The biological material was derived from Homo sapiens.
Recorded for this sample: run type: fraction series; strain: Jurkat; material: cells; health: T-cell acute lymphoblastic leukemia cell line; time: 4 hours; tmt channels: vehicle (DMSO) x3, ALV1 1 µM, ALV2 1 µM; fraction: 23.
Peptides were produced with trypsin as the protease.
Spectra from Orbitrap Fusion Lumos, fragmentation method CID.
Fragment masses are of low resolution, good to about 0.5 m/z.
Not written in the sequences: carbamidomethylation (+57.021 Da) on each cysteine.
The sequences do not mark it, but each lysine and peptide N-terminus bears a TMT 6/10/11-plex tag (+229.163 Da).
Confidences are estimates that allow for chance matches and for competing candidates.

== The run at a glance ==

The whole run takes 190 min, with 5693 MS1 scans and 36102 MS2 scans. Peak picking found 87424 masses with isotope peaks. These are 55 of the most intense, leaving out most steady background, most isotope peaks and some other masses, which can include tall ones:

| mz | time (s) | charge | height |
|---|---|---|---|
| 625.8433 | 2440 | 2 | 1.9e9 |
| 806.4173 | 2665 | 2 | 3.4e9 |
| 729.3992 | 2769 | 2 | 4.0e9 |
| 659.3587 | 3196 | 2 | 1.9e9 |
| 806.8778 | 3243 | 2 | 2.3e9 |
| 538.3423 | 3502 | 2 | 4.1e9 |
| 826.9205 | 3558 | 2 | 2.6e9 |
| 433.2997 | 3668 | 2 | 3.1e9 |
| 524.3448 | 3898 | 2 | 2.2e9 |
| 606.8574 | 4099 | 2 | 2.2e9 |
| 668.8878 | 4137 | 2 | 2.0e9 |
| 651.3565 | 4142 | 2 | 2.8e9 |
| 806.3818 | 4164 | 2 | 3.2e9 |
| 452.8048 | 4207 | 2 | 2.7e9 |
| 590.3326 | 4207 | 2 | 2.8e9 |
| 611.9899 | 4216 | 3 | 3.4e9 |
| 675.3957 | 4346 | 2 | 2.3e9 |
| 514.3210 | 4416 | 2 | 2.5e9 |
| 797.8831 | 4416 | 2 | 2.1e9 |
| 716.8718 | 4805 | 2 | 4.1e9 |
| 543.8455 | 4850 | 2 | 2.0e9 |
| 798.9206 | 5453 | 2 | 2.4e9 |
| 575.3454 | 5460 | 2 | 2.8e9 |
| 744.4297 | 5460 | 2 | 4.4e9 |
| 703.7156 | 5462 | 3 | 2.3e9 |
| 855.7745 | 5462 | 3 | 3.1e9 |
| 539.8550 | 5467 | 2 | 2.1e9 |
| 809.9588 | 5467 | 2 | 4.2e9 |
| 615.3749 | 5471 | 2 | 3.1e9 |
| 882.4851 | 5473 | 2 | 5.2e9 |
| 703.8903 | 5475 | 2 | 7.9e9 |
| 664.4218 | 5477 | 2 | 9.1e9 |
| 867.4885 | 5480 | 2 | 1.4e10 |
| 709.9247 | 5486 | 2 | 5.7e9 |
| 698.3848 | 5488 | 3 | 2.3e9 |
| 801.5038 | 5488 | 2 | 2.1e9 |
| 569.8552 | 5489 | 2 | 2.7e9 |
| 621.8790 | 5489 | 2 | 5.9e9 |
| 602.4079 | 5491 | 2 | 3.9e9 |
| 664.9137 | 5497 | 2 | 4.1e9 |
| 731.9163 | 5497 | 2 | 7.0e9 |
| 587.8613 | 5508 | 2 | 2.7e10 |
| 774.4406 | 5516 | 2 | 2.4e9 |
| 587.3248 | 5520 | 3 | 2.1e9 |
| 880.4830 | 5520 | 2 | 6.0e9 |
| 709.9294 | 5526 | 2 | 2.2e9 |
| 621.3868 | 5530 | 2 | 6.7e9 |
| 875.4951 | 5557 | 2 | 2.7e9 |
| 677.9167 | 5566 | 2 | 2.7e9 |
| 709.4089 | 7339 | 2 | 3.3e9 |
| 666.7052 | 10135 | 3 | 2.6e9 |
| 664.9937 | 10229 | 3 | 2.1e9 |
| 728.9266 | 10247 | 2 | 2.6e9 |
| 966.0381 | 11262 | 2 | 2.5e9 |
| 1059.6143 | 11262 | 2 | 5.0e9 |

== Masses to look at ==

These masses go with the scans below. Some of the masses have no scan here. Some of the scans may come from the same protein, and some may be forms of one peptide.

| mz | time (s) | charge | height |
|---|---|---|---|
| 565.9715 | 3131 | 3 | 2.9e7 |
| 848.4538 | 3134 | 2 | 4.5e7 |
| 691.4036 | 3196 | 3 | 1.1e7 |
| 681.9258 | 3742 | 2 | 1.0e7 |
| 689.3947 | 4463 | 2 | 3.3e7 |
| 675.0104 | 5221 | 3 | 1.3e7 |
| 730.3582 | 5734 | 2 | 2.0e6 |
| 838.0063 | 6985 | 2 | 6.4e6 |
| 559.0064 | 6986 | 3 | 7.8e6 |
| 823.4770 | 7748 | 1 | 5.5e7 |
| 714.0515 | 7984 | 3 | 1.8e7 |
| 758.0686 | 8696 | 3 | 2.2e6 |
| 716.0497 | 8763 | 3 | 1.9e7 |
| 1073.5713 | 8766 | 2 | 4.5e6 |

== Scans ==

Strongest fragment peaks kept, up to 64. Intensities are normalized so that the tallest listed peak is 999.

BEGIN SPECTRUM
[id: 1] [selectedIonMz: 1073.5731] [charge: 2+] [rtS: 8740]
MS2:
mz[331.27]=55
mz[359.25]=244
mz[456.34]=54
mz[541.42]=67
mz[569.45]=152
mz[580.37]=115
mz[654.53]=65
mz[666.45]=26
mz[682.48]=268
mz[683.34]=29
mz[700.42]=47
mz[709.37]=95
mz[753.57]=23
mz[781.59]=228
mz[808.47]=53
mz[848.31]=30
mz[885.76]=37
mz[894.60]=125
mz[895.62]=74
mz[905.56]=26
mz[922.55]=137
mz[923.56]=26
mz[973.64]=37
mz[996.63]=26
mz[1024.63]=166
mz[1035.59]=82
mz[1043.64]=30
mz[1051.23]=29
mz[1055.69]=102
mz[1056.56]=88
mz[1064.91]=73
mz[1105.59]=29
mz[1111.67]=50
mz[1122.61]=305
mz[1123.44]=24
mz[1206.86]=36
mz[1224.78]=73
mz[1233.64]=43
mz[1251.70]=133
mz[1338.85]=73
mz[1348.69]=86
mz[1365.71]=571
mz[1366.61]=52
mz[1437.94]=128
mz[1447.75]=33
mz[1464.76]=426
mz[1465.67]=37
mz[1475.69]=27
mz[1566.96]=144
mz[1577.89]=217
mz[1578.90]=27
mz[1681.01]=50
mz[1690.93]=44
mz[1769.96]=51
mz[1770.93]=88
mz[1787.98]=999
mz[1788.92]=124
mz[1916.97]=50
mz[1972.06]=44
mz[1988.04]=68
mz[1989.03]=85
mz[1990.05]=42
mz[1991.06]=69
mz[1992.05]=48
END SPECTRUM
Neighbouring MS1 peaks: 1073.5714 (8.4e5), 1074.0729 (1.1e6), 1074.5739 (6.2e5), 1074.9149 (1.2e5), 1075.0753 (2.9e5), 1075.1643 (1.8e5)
Identified fragments: y(5) at 580.37 | y(6) +E at 709.37 | y(7) +V at 808.47 | y(8) +N at 922.55 | y(9) +L at 1035.59 | y(10) +S at 1122.61 | y(11) +E at 1251.70 | y(12) +N at 1365.71 | y(13) +V at 1464.76 | y(14) +L at 1577.89 | y(15) +L at 1690.93 | y(16) +P at 1787.98 | y(16)²⁺ at 894.60 | b(1) +E at 359.25 | b(2) +P at 456.34 | b(3) +L at 569.45 | b(4) +L at 682.48 | b(5) +V at 781.59 | b(6) +N at 895.62 | b(7) +E at 1024.63 | b(8) +S at 1111.67 | b(9) +L at 1224.78 | b(10) +N at 1338.85 | b(11) +V at 1437.94 | b(12) +E at 1566.96 | b(13) +N at 1681.01 | b(16) +SGF at 1972.06 | y(8)-NH3 at 905.56 | y(10)-NH3 at 1105.59 | y(11)-H2O at 1233.64 | y(12)-NH3 at 1348.69 | y(13)-NH3 at 1447.75 | y(16)-H2O at 1769.96 | y(16)-NH3 at 1770.93 | b(9)-H2O at 1206.86 | a(1) at 331.27 | a(3) at 541.42 | a(4) at 654.53 | a(5) at 753.57 | a(7) at 996.63 | y(8)+i at 923.56 | y(10)+i at 1123.44 | y(12)+i at 1366.61 | y(13)+i at 1465.67 | y(14)+i at 1578.90 | y(16)+i at 1788.92
Best match: EPLLVNESLNVENSGFR, 99%
Protein: Biorientation of chromosomes in cell division protein 1-like 1 (BOD1L1, Q8NFC6)

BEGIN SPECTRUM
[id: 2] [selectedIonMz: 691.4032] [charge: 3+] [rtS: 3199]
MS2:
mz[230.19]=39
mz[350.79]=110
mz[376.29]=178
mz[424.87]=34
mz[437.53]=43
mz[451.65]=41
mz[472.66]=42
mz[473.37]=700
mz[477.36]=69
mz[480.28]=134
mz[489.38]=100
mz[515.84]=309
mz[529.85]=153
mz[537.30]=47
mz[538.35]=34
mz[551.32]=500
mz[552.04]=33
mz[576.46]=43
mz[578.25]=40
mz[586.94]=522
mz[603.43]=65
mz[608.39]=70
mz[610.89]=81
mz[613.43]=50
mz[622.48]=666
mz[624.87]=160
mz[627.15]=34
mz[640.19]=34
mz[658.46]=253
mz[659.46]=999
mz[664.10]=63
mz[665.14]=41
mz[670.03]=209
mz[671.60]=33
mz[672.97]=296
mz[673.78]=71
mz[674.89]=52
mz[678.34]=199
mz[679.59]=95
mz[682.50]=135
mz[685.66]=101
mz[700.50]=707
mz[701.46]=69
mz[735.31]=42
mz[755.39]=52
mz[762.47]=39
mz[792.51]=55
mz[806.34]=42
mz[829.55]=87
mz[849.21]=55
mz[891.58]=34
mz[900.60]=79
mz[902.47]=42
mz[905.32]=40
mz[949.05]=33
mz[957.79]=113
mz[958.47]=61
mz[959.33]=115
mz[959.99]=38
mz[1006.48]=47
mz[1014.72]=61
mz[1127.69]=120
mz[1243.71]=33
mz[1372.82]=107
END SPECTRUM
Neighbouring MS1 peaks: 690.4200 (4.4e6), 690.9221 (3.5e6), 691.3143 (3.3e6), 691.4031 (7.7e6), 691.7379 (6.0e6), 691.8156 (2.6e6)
Identified fragments: y(1) +K at 376.29 | y(2) +L at 489.38 | y(3) +N at 603.43 | y(4) +P at 700.50 | y(4)²⁺ at 350.79 | y(5) +E at 829.55 | y(6) +A at 900.60 | y(7) +N at 1014.72 | y(8) +L at 1127.69 | b(4)²⁺ at 473.37 | b(5)²⁺ +L at 529.85 | b(6)²⁺ +N at 586.94 | b(7) +A at 1243.71 | b(7)²⁺ at 622.48 | b(8) +E at 1372.82 | b(10)²⁺ +PN at 792.51 | b(11)²⁺ +L at 849.21 | y(4)-H2O at 682.50 | y(10)-H2O²⁺ at 670.03 | parent-H2O³⁺ at 685.66 | y(4)+i at 701.46
Best match: KENDLNAEPNLK, 99%
Protein: Biorientation of chromosomes in cell division protein 1-like 1 (BOD1L1, Q8NFC6)

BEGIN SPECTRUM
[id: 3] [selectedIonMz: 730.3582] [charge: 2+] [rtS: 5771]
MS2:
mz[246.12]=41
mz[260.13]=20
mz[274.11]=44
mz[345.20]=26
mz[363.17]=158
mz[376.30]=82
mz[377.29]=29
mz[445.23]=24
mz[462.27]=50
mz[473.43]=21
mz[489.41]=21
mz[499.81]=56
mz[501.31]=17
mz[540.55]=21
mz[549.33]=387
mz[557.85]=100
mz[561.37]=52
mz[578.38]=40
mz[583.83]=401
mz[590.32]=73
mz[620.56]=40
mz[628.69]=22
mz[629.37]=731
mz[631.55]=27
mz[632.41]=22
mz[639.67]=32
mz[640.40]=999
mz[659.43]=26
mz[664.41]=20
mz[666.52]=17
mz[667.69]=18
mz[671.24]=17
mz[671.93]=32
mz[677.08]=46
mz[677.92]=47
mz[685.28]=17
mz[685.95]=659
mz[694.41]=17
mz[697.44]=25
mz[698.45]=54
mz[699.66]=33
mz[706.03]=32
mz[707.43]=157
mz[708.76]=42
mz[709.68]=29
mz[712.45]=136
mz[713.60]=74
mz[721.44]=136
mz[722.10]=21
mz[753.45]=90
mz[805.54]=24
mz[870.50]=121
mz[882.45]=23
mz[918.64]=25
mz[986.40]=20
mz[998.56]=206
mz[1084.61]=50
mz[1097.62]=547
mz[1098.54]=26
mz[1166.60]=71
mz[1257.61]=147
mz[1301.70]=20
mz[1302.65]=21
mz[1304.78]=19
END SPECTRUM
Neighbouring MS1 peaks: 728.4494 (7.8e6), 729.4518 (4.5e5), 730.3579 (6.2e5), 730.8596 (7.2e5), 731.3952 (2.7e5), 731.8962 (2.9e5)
Identified fragments: y(3) +CLA at 363.17 | y(4) +V at 462.27 | y(5) +Q at 590.32 | y(6) +Y at 753.45 | y(7) +E at 882.45 | b(3) +NYA at 578.38 | b(4) +E at 707.43 | b(5) +Y at 870.50 | b(6) +Q at 998.56 | b(7) +V at 1097.62 | b(8) +C at 1257.61 | y(3)-H2O at 345.20 | b(2)-H2O at 489.41 | b(3)-NH3 at 561.37 | parent-H2O²⁺ at 721.44
Best match: NYAEYQVCLA, 99%
Protein: Importin subunit beta-1 (KPNB1, Q14974)

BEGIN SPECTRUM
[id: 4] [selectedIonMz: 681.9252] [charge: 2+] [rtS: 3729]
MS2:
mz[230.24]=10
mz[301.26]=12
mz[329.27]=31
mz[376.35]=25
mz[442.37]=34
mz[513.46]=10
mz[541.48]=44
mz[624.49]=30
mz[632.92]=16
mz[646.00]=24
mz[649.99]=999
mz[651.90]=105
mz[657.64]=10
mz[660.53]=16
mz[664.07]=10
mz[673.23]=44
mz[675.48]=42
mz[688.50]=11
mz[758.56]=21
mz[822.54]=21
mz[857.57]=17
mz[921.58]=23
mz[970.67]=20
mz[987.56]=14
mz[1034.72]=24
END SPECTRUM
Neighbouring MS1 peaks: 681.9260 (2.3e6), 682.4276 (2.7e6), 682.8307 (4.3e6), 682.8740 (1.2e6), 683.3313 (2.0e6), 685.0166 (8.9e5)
Identified fragments: y(1) +K at 376.35 | y(4) +PTT at 675.48 | y(5) +M[+15.9949] at 822.54 | y(6) +V at 921.58 | y(7) +I at 1034.72 | b(1) +V at 329.27 | b(2) +I at 442.37 | b(3) +V at 541.48 | b(4) +M[+15.9949] at 688.50 | b(7) +PTT at 987.56 | b(7)-NH3 at 970.67 | a(1) at 301.26 | a(3) at 513.46
Best match: VIVM[+15.9949]PTTK, 99%
Protein: Isoleucine--tRNA ligase, mitochondrial (IARS2, Q9NSE4)

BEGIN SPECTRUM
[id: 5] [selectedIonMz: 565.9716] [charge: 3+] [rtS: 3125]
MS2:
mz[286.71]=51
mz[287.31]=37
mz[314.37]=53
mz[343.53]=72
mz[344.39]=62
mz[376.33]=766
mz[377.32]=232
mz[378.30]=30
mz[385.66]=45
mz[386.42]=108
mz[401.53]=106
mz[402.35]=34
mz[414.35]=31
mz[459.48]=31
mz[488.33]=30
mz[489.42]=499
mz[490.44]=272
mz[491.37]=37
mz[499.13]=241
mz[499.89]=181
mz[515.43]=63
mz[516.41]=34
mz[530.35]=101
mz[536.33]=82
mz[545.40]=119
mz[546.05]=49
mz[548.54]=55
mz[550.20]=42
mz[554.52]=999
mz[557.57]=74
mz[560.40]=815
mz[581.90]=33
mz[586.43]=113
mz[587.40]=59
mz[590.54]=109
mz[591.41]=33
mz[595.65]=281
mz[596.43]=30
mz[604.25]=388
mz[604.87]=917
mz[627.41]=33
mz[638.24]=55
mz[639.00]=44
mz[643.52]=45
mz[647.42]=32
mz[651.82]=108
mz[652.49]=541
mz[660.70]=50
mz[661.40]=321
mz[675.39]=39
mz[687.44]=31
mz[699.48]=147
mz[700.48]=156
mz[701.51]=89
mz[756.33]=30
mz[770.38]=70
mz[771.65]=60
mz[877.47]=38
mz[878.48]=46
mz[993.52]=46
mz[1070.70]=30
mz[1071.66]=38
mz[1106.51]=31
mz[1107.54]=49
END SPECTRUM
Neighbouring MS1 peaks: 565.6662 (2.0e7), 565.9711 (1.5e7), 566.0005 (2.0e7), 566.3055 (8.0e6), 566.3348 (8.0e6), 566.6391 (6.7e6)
Identified fragments: y(1) +K at 376.33 | y(2) +L at 489.42 | y(3) +T at 590.54 | b(2) +IA at 414.35 | b(3) +T at 515.43 | b(4) +C at 675.39 | b(6) +SD at 877.47 | b(8) +DN at 1106.51 | b(9)²⁺ +T at 604.25 | y(4)-NH3 at 687.44 | y(5)-H2O²⁺ at 401.53 | b(9)-H2O²⁺ at 595.65 | b(10)-H2O²⁺ at 651.82 | a(2) at 386.42 | parent-H2O³⁺ at 560.40 | y(1)+i at 377.32
Best match: IATCSDDNTLK, 99%
Protein: Denticleless protein homolog (DTL, Q9NZJ0)

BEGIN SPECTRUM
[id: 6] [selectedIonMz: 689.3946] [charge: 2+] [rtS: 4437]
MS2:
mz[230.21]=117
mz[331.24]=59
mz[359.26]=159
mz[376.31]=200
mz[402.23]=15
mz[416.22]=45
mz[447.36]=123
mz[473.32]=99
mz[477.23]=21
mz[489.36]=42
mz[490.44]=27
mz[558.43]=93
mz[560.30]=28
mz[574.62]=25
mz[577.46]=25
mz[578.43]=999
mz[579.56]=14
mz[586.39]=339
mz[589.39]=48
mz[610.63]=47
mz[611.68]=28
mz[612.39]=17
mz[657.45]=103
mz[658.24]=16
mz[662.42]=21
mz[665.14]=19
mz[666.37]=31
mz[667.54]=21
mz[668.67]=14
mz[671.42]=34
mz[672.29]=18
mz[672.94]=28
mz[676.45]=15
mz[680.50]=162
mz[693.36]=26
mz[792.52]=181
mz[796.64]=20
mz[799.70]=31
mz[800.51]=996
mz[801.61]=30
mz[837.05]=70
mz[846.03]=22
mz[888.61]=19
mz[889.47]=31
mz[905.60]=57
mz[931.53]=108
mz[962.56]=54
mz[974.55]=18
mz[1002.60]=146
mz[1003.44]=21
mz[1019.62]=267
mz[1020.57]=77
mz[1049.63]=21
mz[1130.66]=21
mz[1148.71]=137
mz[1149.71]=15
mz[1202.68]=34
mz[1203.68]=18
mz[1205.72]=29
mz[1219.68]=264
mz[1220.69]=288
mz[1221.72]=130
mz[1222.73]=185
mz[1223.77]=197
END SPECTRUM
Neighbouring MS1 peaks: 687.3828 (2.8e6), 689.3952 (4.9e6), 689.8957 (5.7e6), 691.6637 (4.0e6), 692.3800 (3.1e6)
Identified fragments: y(1) +K at 376.31 | y(2) +A at 447.36 | y(3) +M at 578.43 | y(4) +D at 693.36 | y(5) +V at 792.52 | y(6) +L at 905.60 | y(7) +G at 962.56 | y(8) +G at 1019.62 | b(1) +E at 359.26 | b(2) +G at 416.22 | b(3) +G at 473.32 | b(4) +L at 586.39 | b(6) +VD at 800.51 | b(7) +M at 931.53 | b(8) +A at 1002.60 | y(3)-H2O at 560.30 | y(4)-NH3 at 676.45 | y(6)-NH3 at 888.61 | a(1) at 331.24 | a(4) at 558.43 | a(5) at 657.45 | parent-H2O²⁺ at 680.50 | y(3)+i at 579.56 | b(6)+i at 801.61 | b(8)+i at 1003.44 | y(8)+i at 1020.57
Best match: EGGLVDMAK, 99%
Protein: Biorientation of chromosomes in cell division protein 1-like 1 (BOD1L1, Q8NFC6)

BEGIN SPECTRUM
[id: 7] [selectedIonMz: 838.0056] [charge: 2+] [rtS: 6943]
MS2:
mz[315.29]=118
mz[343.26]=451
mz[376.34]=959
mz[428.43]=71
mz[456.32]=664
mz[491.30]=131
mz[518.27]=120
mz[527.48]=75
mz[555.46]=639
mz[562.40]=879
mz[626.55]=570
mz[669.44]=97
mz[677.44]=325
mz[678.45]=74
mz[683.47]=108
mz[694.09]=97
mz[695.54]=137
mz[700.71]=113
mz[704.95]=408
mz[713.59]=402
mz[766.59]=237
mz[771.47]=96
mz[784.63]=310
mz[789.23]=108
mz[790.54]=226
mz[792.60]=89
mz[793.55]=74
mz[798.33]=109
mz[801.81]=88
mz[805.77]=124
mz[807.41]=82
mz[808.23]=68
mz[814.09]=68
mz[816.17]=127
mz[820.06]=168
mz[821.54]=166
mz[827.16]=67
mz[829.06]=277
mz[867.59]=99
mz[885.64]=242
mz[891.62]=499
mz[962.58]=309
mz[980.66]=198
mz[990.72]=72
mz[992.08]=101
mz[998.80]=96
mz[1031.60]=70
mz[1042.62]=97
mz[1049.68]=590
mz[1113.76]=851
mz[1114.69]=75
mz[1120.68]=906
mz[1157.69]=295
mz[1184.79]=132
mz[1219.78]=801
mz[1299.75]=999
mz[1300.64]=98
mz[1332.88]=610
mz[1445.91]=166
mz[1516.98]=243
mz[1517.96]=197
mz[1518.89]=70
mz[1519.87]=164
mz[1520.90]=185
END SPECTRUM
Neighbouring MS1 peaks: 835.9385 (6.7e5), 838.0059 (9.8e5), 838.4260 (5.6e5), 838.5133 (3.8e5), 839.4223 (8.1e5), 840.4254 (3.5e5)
Identified fragments: y(1) +K at 376.34 | y(2) +D at 491.30 | y(3) +A at 562.40 | y(4) +D at 677.44 | y(5) +L at 790.54 | y(6) +T at 891.62 | y(7) +A at 962.58 | y(8) +S at 1049.68 | y(9) +A at 1120.68 | y(10) +V at 1219.78 | y(11) +I at 1332.88 | b(1) +L at 343.26 | b(2) +I at 456.32 | b(3) +V at 555.46 | b(4) +A at 626.55 | b(5) +S at 713.59 | b(6) +A at 784.63 | b(7) +T at 885.64 | b(8) +L at 998.80 | b(9) +D at 1113.76 | b(10) +A at 1184.79 | b(11) +D at 1299.75 | y(8)-H2O at 1031.60 | b(5)-H2O at 695.54 | b(6)-H2O at 766.59 | b(7)-H2O at 867.59 | b(8)-H2O at 980.66 | a(1) at 315.29 | a(2) at 428.43 | a(3) at 527.48 | parent-H2O²⁺ at 829.06 | y(4)+i at 678.45 | b(9)+i at 1114.69 | b(11)+i at 1300.64
Best match: LIVASATLDADK, 99%
Protein: Probable ATP-dependent RNA helicase DHX35 (DHX35, Q9H5Z1)

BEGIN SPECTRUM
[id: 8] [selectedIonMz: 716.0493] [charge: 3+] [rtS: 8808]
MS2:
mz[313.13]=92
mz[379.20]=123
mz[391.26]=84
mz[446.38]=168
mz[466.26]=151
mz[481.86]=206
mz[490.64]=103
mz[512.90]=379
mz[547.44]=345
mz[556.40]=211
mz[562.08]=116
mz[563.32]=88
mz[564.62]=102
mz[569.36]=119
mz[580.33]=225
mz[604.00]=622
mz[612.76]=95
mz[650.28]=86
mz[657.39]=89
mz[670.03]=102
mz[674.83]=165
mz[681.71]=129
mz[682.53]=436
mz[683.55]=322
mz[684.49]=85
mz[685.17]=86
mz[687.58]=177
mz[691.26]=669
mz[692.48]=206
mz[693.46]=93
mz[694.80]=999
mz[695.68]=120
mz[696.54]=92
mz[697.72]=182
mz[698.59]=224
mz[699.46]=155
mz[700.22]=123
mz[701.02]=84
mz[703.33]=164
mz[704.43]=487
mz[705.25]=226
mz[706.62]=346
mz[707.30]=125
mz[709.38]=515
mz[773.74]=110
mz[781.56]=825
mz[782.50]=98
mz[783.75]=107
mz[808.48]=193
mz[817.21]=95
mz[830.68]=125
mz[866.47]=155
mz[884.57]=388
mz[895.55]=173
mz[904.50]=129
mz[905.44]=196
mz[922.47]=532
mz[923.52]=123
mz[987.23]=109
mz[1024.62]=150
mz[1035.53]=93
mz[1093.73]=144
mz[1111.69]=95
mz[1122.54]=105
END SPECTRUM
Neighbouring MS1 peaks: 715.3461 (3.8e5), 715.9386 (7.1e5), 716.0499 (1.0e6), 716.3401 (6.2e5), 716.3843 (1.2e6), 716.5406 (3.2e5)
Same neutral mass as scan 1, in a different charge state. Shared peaks include scan 1's b(7), b(8), y(5), y(6), y(7), y(8), y(9) and y(10).
Identified fragments: y(3) +GFR at 379.20 | y(4) +S at 466.26 | y(5) +N at 580.33 | y(6) +E at 709.38 | y(7) +V at 808.48 | y(8) +N at 922.47 | y(9) +L at 1035.53 | y(10) +S at 1122.54 | y(10)²⁺ at 562.08 | b(3) +EPL at 569.36 | b(4) +L at 682.53 | b(5) +V at 781.56 | b(6) +N at 895.55 | b(7) +E at 1024.62 | b(7)²⁺ at 512.90 | b(8) +S at 1111.69 | b(8)²⁺ at 556.40 | b(10)²⁺ +LN at 670.03 | b(14)²⁺ at 884.57 | y(8)-NH3 at 905.44 | b(8)-H2O²⁺ at 547.44 | b(9)-H2O²⁺ at 604.00 | b(5)+i at 782.50 | y(8)+i at 923.52
Best match: EPLLVNESLNVENSGFR, 99%
Protein: Biorientation of chromosomes in cell division protein 1-like 1 (BOD1L1, Q8NFC6)

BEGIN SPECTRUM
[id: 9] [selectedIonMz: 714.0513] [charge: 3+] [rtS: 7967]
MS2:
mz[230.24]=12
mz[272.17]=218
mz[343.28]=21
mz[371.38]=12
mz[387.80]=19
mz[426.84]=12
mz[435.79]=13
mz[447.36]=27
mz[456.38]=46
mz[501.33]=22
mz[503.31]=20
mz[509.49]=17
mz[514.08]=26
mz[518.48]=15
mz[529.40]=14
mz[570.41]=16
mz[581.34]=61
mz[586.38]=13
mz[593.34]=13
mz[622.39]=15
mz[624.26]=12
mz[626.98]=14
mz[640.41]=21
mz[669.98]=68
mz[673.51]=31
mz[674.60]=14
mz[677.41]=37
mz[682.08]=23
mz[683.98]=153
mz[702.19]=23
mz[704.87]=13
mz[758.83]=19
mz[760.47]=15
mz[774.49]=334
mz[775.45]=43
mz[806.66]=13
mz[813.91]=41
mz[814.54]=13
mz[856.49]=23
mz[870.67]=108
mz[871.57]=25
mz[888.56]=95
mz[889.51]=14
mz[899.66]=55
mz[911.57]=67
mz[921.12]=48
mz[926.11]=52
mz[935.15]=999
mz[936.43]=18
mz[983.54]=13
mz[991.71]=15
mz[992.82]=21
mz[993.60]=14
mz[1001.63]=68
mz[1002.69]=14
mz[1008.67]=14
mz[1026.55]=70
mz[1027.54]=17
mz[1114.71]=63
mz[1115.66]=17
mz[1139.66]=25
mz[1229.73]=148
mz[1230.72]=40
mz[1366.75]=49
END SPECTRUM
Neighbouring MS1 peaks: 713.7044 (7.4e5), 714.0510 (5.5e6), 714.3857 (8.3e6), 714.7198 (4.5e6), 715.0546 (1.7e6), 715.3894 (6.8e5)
Identified fragments: y(2) +PR at 272.17 | y(5) +YLE at 677.41 | y(6) +P at 774.49 | y(7) +H at 911.57 | y(7)²⁺ at 456.38 | y(8) +D at 1026.55 | y(8)²⁺ at 514.08 | y(9) +I at 1139.66 | y(15)²⁺ at 899.66 | b(1) +I at 343.28 | b(4) +WGS at 673.51 | b(6) +SQ at 888.56 | b(7) +L at 1001.63 | b(8) +I at 1114.71 | b(9) +D at 1229.73 | b(10) +H at 1366.75 | b(10)²⁺ at 683.98 | b(12)²⁺ +PY at 813.91 | b(13)²⁺ +L at 870.67 | b(14)²⁺ +E at 935.15 | y(11)-H2O²⁺ at 682.08 | b(14)-H2O²⁺ at 926.11 | b(4)+i at 674.60 | y(6)+i at 775.45 | b(6)+i at 889.51 | b(7)+i at 1002.69 | y(8)+i at 1027.54 | b(8)+i at 1115.66 | b(9)+i at 1230.72
Best match: IWGSSQLIDHPYLEPR, 99%
Protein: Serine/threonine-protein phosphatase 2A activator (PTPA, Q15257)

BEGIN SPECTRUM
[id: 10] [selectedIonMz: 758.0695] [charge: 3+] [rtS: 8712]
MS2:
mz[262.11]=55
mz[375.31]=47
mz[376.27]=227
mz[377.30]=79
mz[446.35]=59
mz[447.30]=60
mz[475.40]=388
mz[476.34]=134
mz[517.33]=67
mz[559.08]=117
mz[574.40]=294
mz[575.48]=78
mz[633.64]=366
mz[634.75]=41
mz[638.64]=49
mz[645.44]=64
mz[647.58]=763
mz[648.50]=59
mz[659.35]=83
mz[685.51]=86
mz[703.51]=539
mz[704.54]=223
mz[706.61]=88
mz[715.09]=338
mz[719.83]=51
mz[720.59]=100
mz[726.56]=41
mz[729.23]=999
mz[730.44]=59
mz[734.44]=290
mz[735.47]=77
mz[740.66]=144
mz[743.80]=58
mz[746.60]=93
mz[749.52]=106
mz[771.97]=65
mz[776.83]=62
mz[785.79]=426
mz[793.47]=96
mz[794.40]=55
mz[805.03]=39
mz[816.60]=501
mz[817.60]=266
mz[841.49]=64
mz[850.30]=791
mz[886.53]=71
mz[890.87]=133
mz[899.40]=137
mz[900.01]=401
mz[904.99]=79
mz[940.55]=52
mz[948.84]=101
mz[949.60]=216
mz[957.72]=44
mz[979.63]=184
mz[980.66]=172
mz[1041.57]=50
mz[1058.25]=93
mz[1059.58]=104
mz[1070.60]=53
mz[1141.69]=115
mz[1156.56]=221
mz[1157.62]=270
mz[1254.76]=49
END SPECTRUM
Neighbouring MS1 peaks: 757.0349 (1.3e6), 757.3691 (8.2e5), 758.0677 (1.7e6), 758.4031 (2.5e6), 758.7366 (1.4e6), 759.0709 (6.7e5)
Identified fragments: y(1) +K at 376.27 | y(2) +V at 475.40 | y(3) +V at 574.40 | y(4) +E at 703.51 | y(5) +I at 816.60 | y(6) +Y at 979.63 | y(7)²⁺ +H at 559.08 | y(10)²⁺ +FTD at 740.66 | y(11)²⁺ +E at 805.03 | y(14)²⁺ +FGT at 957.72 | b(5) at 793.47 | b(6) +F at 940.55 | b(7) +T at 1041.57 | b(8) +D at 1156.56 | b(9)²⁺ +H at 647.58 | b(10)²⁺ +Y at 729.23 | b(11)²⁺ +I at 785.79 | b(12)²⁺ +E at 850.30 | b(13)²⁺ +V at 899.40 | y(4)-H2O at 685.51 | b(10)-H2O²⁺ at 719.83 | b(14)²⁺ or y(14)-H2O²⁺ at 948.84 | y(1)+i at 377.30 | y(2)+i at 476.34 | y(3)+i at 575.48 | y(4)+i at 704.54 | b(5)+i at 794.40 | y(5)+i at 817.60
Best match: EFGTEFTDHYIEVVK, 99%
Protein: Atypical kinase COQ8B, mitochondrial (COQ8B, Q96D53)

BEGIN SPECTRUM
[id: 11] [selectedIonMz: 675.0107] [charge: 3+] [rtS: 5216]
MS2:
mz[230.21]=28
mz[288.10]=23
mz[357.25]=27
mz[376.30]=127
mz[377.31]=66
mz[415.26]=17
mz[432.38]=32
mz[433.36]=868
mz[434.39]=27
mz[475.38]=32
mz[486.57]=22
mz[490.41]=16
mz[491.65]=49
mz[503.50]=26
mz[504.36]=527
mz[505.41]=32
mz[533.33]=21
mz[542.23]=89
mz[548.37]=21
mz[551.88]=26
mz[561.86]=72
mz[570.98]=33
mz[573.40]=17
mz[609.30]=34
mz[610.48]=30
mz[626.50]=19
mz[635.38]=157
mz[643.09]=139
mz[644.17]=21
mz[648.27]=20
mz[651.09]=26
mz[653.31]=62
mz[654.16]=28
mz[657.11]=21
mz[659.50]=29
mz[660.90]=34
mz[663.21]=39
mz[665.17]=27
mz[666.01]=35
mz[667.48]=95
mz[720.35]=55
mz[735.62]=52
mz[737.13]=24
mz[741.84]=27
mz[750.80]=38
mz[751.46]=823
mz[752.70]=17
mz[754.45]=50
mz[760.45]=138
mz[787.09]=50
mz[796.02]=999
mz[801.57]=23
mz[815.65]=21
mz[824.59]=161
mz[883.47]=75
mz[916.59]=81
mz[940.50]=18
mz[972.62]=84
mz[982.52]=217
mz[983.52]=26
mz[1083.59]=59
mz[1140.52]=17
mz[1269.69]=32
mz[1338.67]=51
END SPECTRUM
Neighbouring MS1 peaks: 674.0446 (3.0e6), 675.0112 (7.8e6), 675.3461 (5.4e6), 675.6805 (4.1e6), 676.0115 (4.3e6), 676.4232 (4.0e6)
Identified fragments: y(1) +K at 376.30 | y(2) +G at 433.36 | y(3) +A at 504.36 | y(4) +Y at 667.48 | y(5) +S at 754.45 | y(7) +GE at 940.50 | b(3) +NND at 573.40 | b(4) +F at 720.35 | b(6) +YV at 982.52 | b(7) +T at 1083.59 | b(7)²⁺ at 542.23 | b(9) +GE at 1269.69 | b(9)²⁺ at 635.38 | b(11)²⁺ +SY at 760.45 | b(12)²⁺ +A at 796.02 | b(13)²⁺ +G at 824.59 | b(7)-H2O²⁺ at 533.33 | b(10)-H2O at 1338.67 | b(11)-H2O²⁺ at 751.46 | y(2)+i at 434.39 | y(3)+i at 505.41 | b(6)+i at 983.52
Best match: NNDFYVTGESYAGK, 99%
Protein: Probable serine carboxypeptidase CPVL (CPVL, Q9H3G5)

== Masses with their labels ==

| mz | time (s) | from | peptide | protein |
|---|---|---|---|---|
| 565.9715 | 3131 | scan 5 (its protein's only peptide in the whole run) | IATCSDDNTLK | DTL (rests on one peptide) |
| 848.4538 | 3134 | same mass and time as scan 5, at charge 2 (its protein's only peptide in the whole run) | IATCSDDNTLK | DTL (rests on one peptide) |
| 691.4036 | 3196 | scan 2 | KENDLNAEPNLK | BOD1L1 |
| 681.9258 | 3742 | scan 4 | VIVM[+15.9949]PTTK | IARS2 |
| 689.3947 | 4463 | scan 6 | EGGLVDMAK | BOD1L1 |
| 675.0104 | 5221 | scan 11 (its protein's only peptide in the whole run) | NNDFYVTGESYAGK | CPVL (rests on one peptide) |
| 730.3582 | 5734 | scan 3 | NYAEYQVCLA | KPNB1 |
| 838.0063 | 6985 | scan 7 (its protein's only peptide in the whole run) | LIVASATLDADK | DHX35 (rests on one peptide) |
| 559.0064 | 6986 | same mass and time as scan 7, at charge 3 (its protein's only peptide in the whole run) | LIVASATLDADK | DHX35 (rests on one peptide) |
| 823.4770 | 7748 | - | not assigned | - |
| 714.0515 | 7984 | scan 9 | IWGSSQLIDHPYLEPR | PTPA |
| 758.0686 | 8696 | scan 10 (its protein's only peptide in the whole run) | EFGTEFTDHYIEVVK | COQ8B (rests on one peptide) |
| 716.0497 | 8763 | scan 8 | EPLLVNESLNVENSGFR | BOD1L1 |
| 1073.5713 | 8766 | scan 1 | EPLLVNESLNVENSGFR | BOD1L1 |

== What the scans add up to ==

- Scans 1, 2, 6 and 8: 3 peptides of Biorientation of chromosomes in cell division protein 1-like 1 (BOD1L1, Q8NFC6). These scans cover residues 1403-1423 and 2707-2723 of its 3051 residues.